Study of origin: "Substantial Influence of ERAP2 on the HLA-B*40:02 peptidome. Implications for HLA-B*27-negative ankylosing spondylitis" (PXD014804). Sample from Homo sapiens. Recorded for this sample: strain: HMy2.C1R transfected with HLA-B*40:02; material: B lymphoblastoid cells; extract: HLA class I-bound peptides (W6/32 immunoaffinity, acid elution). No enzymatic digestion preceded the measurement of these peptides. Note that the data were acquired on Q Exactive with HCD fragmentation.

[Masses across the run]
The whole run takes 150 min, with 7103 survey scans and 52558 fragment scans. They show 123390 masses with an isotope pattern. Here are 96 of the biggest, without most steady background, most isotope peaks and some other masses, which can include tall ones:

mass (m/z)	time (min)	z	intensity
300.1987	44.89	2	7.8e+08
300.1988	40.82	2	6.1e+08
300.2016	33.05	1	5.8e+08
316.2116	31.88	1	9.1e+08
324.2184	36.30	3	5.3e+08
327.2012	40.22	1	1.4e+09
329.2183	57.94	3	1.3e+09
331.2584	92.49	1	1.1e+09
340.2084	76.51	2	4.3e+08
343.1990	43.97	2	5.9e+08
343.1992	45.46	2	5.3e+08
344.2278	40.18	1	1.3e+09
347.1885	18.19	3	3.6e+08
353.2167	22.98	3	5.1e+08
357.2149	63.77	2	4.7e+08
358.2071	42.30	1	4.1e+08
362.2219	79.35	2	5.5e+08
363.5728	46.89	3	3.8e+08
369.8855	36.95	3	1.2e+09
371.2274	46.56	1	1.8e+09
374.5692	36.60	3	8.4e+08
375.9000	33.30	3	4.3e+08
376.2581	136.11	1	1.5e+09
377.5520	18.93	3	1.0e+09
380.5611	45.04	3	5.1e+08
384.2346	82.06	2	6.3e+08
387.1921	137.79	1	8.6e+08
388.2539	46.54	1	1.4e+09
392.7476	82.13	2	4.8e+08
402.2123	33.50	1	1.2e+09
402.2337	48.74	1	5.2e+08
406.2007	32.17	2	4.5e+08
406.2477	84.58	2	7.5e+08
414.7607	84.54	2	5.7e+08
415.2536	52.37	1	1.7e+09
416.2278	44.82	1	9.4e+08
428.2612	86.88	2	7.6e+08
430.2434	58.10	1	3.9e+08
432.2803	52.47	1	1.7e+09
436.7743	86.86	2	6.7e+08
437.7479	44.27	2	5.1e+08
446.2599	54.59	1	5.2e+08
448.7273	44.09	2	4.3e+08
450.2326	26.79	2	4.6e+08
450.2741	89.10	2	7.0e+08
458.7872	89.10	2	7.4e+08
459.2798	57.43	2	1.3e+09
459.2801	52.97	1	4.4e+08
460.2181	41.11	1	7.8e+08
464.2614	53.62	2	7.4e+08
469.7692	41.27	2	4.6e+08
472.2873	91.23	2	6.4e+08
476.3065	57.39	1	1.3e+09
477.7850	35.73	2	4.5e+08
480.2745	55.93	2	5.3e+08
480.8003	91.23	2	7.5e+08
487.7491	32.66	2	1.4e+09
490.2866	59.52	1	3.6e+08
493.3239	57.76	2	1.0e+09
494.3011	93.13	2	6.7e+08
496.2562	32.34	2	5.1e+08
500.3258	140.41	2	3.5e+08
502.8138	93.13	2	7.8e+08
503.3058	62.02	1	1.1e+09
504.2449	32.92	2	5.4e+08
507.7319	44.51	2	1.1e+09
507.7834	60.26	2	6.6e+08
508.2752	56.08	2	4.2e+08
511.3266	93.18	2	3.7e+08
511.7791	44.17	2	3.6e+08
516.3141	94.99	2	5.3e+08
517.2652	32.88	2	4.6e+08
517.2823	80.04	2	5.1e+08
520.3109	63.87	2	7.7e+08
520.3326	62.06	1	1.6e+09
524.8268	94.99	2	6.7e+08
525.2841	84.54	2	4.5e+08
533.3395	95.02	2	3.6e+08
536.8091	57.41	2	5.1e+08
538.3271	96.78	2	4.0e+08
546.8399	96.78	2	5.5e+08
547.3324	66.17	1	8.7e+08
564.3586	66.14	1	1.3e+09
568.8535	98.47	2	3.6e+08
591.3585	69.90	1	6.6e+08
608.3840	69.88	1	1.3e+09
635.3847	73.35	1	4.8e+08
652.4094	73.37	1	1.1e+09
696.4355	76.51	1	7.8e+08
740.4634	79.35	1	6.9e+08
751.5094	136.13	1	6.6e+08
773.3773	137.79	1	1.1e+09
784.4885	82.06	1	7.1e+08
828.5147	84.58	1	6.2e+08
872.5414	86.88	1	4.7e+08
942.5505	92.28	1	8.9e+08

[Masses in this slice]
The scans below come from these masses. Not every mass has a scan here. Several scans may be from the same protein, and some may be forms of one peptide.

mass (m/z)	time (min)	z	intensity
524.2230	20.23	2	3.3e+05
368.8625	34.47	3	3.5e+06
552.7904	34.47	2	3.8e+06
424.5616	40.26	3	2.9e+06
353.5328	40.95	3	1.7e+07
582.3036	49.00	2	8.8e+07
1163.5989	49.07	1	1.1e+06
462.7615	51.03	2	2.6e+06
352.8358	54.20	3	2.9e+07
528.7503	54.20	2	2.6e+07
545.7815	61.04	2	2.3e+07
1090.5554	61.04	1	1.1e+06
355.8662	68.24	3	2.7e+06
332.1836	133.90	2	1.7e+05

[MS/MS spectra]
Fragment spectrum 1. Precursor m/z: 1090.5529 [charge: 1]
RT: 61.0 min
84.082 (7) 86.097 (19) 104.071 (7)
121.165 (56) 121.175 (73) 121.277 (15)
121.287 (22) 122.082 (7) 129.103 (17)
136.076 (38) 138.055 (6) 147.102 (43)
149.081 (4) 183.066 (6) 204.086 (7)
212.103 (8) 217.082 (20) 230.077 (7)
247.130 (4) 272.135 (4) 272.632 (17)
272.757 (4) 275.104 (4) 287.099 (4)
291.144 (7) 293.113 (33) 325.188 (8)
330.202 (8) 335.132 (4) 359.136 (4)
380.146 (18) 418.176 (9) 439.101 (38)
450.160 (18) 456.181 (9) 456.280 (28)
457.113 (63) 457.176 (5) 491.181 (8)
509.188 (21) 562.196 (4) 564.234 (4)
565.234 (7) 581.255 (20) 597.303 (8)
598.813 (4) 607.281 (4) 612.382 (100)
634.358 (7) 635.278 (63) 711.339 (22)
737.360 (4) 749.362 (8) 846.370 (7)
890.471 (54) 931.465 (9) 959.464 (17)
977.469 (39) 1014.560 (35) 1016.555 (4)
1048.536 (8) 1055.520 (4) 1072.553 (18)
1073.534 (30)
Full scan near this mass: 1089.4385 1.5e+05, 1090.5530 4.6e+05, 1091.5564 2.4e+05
Peptide: AEYDRPNLL
Match probability: 99%
Runners-up: none
Matched peaks:
  86.097 imm(L/I)
  136.076 imm(Y)
  325.188 internal-PNL
  456.280 y4
  607.281 a5
  612.382 y5
  635.278 b5
  846.370 b7
  890.471 y7
  931.465 a8
  959.464 b8
  1072.553 precursor-H2O
  1073.534 precursor-NH3

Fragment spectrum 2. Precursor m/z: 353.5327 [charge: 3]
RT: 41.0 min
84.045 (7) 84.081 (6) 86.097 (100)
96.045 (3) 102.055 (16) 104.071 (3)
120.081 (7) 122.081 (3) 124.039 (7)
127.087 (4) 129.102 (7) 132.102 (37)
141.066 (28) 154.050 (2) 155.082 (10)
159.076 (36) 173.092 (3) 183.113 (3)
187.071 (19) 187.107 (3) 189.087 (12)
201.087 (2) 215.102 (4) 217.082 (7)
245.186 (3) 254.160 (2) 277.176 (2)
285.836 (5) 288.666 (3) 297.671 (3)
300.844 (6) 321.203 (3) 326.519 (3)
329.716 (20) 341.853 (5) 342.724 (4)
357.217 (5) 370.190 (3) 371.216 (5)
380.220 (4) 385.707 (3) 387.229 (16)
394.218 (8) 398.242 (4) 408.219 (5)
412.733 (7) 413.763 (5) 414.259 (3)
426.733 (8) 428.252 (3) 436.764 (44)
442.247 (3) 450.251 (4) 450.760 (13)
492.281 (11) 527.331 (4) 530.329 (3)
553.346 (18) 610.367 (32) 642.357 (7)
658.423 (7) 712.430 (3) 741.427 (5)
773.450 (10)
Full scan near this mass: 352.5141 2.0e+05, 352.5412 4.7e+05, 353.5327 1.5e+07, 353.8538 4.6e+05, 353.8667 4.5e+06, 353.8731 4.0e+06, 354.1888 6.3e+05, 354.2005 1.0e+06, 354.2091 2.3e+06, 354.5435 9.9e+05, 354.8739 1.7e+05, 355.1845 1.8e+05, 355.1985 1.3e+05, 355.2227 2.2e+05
Peptide: GEVDKRELI
Match probability: 99%
Runners-up: none
Matched peaks:
  84.045 imm(E-H2O)
  84.081 imm(K-NH3)
  86.097 imm(L/I)
  102.055 imm(E)
  132.102 y1
  159.076 a2
  187.071 b2
  187.107 internal-VD-CO
  215.102 internal-VD
  245.186 y2
  321.203 y5-NH3++
  329.716 y5++
  387.229 y6++
  428.252 y7-NH3++
  436.764 y7++
  492.281 y8-H2O++
  527.331 internal-KREL
  530.329 y4
  658.423 y5
  773.450 y6

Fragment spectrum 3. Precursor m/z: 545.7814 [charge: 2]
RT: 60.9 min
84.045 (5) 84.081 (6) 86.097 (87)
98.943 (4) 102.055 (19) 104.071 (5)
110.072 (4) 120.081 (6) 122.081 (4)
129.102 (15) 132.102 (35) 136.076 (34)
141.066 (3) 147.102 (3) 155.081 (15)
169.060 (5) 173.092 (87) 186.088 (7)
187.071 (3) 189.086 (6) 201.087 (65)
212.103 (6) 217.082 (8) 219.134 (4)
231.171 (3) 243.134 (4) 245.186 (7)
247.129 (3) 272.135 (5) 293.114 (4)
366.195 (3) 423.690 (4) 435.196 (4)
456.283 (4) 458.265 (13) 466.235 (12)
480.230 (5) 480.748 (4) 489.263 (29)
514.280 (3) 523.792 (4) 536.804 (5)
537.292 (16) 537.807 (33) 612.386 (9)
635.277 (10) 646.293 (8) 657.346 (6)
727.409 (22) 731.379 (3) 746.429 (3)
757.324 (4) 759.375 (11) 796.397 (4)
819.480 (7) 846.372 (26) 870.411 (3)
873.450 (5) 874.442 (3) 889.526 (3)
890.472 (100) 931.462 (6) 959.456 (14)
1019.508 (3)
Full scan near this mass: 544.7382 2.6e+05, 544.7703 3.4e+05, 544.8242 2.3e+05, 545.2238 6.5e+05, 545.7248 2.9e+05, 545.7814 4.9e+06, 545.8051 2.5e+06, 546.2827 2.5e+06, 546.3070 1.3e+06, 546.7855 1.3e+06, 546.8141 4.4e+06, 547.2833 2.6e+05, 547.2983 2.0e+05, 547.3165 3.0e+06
Same neutral mass as scan 1, in a different charge state and at about the same time. The peaks in common include scan 1's b5, b7, b8, y4, y5 and y7.
Peptide: AEYDRPNLL
Match probability: 99%
Runners-up: none
Matched peaks:
  84.045 imm(E-H2O)
  86.097 imm(L/I)
  102.055 imm(E)
  132.102 y1
  136.076 imm(Y)
  173.092 a2
  201.087 b2
  212.103 internal-PN
  245.186 y2
  272.135 internal-DR
  293.114 internal-EY
  423.690 b7++
  435.196 internal-YDR
  456.283 y4
  480.230 b8++
  612.386 y5
  635.277 b5
  727.409 y6
  846.372 b7
  873.450 y7-NH3
  890.472 y7
  931.462 a8
  959.456 b8
  1019.508 y8

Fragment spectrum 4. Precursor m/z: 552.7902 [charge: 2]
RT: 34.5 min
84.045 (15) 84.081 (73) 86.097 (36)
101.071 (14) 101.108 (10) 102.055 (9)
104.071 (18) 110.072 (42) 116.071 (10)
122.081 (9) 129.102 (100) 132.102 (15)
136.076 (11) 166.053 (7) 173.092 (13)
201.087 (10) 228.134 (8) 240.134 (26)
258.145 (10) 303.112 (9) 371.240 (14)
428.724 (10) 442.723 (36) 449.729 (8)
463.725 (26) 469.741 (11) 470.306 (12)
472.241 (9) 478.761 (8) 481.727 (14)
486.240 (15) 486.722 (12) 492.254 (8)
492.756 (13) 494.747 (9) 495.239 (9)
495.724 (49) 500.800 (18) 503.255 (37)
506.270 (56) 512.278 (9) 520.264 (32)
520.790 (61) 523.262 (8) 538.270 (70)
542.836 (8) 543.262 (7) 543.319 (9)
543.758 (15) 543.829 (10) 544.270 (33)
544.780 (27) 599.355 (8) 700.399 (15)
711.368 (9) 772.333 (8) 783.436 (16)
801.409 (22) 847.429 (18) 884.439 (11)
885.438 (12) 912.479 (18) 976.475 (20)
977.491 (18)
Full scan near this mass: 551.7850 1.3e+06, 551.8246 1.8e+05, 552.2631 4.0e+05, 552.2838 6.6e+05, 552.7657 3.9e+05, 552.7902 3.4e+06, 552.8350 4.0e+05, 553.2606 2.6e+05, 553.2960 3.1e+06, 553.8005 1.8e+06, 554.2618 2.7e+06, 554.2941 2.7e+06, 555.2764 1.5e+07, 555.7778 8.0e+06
Peptide: KEM(+15.99)TEVPRV
Match probability: 90%
Runners-up: none
Matched peaks:
  84.045 imm(E-H2O)
  84.081 imm(K-NH3)
  101.108 a1
  102.055 imm(E)
  240.134 b2-H2O
  258.145 b2
  371.240 y3
  470.306 y4
  520.790 precursor-CH4SO++
  544.270 precursor-NH3++
  599.355 y5
  700.399 y6
  783.436 y7-CH4SO
  847.429 y7
  912.479 y8-CH4SO
  976.475 y8

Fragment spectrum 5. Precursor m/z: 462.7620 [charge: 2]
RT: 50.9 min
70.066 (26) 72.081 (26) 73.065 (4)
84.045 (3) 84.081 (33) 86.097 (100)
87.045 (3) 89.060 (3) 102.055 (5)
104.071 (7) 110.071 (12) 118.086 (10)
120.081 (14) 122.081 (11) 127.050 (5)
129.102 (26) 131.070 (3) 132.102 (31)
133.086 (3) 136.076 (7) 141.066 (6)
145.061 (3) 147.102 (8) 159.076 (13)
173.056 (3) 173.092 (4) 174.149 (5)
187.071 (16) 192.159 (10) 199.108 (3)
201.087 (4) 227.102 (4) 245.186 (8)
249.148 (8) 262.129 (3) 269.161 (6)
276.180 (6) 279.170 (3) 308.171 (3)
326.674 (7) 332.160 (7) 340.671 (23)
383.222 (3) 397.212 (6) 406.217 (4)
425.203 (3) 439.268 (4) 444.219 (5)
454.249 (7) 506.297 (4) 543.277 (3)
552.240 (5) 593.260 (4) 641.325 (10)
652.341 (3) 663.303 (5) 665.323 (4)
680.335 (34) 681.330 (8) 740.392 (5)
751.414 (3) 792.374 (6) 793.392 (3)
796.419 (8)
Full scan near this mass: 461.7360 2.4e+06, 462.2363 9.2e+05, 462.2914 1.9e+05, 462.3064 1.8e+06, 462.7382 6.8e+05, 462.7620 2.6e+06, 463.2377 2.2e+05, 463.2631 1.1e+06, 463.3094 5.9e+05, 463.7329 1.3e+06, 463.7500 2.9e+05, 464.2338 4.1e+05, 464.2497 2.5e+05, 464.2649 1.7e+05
Peptide: KDEIGHIL
Match probability: 98%
Runners-up: none
Matched peaks:
  84.045 imm(E-H2O)
  84.081 imm(K-NH3)
  86.097 imm(L/I)
  102.055 imm(E)
  110.071 imm(H)
  132.102 y1
  227.102 b2-NH3
  245.186 y2
  308.171 internal-IGH
  332.160 b6-NH3++
  340.671 b6++
  397.212 b7++
  439.268 y4
  454.249 precursor-NH3++
  543.277 b5
  652.341 a6
  663.303 b6-NH3
  680.335 b6
  796.419 y7

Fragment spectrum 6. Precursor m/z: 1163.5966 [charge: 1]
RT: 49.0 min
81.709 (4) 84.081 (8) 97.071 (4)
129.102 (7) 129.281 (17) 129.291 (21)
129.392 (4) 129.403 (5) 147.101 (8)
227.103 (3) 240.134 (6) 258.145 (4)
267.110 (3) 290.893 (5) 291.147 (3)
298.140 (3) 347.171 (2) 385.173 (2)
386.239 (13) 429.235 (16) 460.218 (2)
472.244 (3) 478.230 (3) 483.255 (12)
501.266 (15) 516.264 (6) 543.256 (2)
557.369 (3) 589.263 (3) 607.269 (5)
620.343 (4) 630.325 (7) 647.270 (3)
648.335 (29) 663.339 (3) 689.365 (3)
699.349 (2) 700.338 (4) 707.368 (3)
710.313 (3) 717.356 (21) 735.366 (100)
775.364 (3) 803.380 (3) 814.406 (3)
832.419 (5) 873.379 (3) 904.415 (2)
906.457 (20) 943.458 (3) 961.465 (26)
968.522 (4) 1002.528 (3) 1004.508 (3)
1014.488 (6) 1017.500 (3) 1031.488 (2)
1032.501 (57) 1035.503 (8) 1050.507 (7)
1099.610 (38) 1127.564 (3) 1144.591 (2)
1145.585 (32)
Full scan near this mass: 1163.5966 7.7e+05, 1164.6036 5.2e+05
Peptide: KEKDFSPEAL
Match probability: 99%
Runners-up: none
Matched peaks:
  84.081 imm(K-NH3)
  227.103 internal-PE
  258.145 b2
  298.140 internal-PEA
  385.173 internal-SPEA
  386.239 b3
  429.235 y4
  478.230 internal-KDFS
  501.266 b4
  516.264 y5
  620.343 a5
  630.325 b5-H2O
  648.335 b5
  663.339 y6
  707.368 a6
  717.356 b6-H2O
  735.366 b6
  814.406 b7-H2O
  832.419 b7
  906.457 y8
  943.458 b8-H2O
  961.465 b8
  1004.508 a9
  1014.488 b9-H2O
  1017.500 y9-H2O
  1032.501 b9
  1035.503 y9
  1145.585 precursor-H2O

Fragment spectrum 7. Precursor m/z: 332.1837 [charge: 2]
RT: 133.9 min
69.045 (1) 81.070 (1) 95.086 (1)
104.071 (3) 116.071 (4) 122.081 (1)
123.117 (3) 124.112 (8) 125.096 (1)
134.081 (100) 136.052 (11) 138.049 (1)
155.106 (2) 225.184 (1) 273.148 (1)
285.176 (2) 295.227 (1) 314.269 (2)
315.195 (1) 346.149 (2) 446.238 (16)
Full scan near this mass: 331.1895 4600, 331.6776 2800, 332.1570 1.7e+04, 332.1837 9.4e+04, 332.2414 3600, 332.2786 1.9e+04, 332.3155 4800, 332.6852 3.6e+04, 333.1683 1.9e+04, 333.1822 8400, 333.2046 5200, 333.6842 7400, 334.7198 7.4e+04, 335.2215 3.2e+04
Peptide: not identified

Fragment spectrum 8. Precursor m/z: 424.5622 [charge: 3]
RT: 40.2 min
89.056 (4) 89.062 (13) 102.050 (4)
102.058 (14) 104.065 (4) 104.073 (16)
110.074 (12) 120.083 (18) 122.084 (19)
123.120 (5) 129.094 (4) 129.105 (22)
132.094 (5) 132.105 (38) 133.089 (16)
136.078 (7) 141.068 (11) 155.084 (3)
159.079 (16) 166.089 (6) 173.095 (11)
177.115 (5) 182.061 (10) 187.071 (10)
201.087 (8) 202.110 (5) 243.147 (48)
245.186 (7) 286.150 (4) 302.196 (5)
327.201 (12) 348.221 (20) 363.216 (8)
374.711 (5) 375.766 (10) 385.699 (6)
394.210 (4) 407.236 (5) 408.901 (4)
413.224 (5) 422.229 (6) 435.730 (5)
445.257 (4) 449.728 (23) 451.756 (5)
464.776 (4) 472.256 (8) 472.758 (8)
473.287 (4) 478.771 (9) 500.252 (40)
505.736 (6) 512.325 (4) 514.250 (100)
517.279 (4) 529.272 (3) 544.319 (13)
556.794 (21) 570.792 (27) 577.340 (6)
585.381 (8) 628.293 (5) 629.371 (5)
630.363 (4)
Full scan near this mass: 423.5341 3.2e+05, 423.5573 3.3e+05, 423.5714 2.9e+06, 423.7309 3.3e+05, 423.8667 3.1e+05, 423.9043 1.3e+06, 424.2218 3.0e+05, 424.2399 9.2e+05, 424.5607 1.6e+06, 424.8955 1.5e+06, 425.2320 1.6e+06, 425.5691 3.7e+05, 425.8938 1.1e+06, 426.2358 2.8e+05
Peptide: REVDRNQELL
Match probability: 99%
Runners-up: none
Matched peaks:
  245.186 y2
  286.150 b2
  385.699 b6++
  449.728 b7++
  500.252 b4
  505.736 b8-NH3++
  514.250 b8++
  570.792 b9++

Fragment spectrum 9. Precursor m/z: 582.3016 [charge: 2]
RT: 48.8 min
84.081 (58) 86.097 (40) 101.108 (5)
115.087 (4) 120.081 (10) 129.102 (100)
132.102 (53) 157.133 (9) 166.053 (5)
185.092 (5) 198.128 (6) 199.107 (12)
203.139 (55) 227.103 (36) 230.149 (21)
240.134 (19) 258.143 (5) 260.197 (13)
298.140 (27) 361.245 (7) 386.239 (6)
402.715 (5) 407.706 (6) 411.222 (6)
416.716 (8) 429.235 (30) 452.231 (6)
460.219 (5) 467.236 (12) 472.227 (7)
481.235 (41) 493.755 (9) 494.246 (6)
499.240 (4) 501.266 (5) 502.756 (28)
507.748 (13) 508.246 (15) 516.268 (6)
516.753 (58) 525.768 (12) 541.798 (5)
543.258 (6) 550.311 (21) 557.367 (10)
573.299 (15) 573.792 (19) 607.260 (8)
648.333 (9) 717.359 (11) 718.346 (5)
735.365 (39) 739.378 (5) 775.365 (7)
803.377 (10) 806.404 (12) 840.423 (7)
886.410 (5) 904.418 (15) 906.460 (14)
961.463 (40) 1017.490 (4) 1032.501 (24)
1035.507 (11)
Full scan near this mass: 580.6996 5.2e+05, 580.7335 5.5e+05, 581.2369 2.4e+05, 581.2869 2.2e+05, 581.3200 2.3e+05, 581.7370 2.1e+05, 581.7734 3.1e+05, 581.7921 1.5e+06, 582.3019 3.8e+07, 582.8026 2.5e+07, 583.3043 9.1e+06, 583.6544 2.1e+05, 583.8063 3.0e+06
The same neutral mass as scan 6, in a different charge state and at about the same time. Shared peaks include scan 6's b5, b6, b8, b9, y4, y5, y8 and y9.
Peptide: KEKDFSPEAL
Match probability: 99%
Runners-up: none
Matched peaks:
  84.081 imm(K-NH3)
  86.097 imm(L/I)
  101.108 a1
  120.081 imm(F)
  132.102 y1
  185.092 internal-SP
  199.107 internal-PE-CO
  203.139 y2
  227.103 internal-PE
  230.149 a2
  240.134 b2-H2O
  258.143 b2
  298.140 internal-PEA
  386.239 b3
  407.706 b7-H2O++
  411.222 y4-H2O
  416.716 b7++
  429.235 y4
  472.227 b8-H2O++
  481.235 b8++
  501.266 b4
  507.748 b9-H2O++
  508.246 b9-NH3++
  516.268 y5
  516.753 b9++
  573.299 precursor-H2O++
  573.792 precursor-NH3++
  648.333 b5
  717.359 b6-H2O
  718.346 b6-NH3
  735.365 b6
  906.460 y8
  961.463 b8
  1017.490 y9-H2O
  1032.501 b9
  1035.507 y9

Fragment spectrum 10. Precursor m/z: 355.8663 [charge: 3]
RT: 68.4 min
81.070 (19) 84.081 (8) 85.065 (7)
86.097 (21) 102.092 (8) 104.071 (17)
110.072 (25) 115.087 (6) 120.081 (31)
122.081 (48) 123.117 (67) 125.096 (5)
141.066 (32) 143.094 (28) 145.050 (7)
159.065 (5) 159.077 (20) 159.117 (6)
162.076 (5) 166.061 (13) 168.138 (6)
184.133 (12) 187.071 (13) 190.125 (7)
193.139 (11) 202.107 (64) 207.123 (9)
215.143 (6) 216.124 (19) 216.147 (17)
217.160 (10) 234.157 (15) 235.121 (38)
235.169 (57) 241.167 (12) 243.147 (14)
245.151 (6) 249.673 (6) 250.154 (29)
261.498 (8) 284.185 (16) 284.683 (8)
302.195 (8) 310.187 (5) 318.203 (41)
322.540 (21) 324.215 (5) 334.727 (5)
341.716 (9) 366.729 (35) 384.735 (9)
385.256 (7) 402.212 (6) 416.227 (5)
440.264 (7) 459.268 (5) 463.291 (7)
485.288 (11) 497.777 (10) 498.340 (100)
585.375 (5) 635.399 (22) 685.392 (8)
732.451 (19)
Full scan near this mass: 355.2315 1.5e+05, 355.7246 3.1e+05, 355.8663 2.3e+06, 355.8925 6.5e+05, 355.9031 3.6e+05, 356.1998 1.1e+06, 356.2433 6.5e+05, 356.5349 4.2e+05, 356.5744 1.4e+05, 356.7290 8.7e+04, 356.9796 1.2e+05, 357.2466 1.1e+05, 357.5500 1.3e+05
Peptide: ADFPHPLRL
Match probability: 99%
Runners-up: none
Matched peaks:
  86.097 imm(L/I)
  110.072 imm(H)
  120.081 imm(F)
  159.077 a2
  187.071 b2
  249.673 y4++
  318.203 y5++
  366.729 y6++
  440.264 y7++
  497.777 y8++
  498.340 y4
  635.399 y5
  732.451 y6

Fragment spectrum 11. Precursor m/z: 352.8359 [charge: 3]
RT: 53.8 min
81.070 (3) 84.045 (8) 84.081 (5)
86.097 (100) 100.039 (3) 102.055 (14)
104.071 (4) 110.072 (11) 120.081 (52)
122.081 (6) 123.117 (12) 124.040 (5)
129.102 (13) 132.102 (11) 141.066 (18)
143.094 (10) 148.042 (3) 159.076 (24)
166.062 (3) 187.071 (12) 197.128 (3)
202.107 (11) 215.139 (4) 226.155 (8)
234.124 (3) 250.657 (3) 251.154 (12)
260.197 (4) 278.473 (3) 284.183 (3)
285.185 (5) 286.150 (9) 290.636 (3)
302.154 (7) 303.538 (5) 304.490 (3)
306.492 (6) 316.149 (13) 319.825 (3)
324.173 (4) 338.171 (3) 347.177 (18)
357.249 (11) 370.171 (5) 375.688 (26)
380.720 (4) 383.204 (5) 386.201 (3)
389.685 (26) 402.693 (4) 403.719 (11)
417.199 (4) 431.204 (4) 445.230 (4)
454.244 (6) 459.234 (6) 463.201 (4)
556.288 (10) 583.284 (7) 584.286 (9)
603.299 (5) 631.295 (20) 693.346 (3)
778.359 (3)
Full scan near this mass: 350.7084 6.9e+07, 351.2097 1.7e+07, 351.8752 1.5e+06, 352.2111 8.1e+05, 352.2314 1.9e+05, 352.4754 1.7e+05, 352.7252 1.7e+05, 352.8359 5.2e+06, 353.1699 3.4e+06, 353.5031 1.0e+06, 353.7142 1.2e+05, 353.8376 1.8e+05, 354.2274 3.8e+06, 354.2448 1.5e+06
Peptide: GELHGHFM(+15.99)L
Match probability: 98%
Runners-up: none
Matched peaks:
  84.045 imm(E-H2O)
  86.097 imm(L/I)
  102.055 imm(E)
  110.072 imm(H)
  120.081 imm(F)
  132.102 y1
  159.076 a2
  187.071 b2
  215.139 y2-CH4SO
  316.149 b6++
  389.685 b7++
  445.230 internal-LHGH
  463.201 b8++
  556.288 y5-CH4SO
  603.299 a6
  631.295 b6
  693.346 y6-CH4SO
  778.359 b7

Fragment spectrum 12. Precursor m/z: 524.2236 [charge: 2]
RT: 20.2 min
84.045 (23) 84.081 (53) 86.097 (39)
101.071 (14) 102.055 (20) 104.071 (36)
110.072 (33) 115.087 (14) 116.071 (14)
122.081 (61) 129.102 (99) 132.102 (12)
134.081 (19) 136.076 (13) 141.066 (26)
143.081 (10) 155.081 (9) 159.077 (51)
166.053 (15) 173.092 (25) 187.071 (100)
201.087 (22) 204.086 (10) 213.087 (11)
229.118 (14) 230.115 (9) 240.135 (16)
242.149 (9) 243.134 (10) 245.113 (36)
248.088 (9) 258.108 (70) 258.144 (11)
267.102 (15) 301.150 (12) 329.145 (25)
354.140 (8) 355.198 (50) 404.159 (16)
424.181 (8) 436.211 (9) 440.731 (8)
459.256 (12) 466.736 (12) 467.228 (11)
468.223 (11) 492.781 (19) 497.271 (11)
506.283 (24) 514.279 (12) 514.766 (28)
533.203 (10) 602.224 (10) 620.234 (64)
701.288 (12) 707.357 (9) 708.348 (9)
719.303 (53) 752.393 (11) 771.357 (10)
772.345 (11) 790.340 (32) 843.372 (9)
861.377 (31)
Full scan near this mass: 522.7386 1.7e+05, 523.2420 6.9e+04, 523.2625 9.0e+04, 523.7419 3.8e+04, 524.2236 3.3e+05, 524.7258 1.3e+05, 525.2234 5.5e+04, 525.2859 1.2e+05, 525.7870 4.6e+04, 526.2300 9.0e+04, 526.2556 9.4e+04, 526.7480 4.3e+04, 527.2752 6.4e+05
Peptide: GEAAVSEHTM(+15.99)
Match probability: 99%
Runners-up: none
Matched peaks:
  84.045 imm(E-H2O)
  102.055 imm(E)
  110.072 imm(H)
  159.077 a2
  166.053 y1
  187.071 b2
  230.115 a3
  240.135 internal-AVS-H2O
  242.149 internal-AAV
  258.108 b3
  258.144 internal-AVS
  267.102 y2
  301.150 a4
  329.145 b4
  354.140 internal-SEH
  404.159 y3
  533.203 y4
  602.224 y5-H2O
  620.234 y5
  701.288 y6-H2O
  719.303 y6
  790.340 y7
  843.372 y8-H2O
  861.377 y8

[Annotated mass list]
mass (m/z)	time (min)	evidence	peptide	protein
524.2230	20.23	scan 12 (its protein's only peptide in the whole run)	GEAAVSEHTM(+15.99)	CASP8AP2 (rests on one peptide)
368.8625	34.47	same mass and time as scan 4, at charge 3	KEM(+15.99)TEVPRV	ASCC3
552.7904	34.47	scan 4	KEM(+15.99)TEVPRV	ASCC3
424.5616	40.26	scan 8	REVDRNQELL	MAD1L1
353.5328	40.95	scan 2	GEVDKRELI	ASCC3
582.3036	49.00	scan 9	KEKDFSPEAL	EIF3H
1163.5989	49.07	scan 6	KEKDFSPEAL	EIF3H
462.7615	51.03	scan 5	KDEIGHIL	ASCC3
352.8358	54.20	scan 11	GELHGHFM(+15.99)L	ZNF428
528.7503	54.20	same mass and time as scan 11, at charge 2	GELHGHFM(+15.99)L	ZNF428
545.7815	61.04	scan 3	AEYDRPNLL	VPS41
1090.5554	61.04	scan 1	AEYDRPNLL	VPS41
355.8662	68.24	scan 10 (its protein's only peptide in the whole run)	ADFPHPLRL	POLK (rests on one peptide)
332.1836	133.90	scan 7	no label	-

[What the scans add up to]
- Scans 2, 4 and 5: 3 peptides of Activating signal cointegrator 1 complex subunit 3 (ASCC3, Q8N3C0). These scans cover residues 236-244, 1156-1163 and 2120-2128 of its 2202 residues.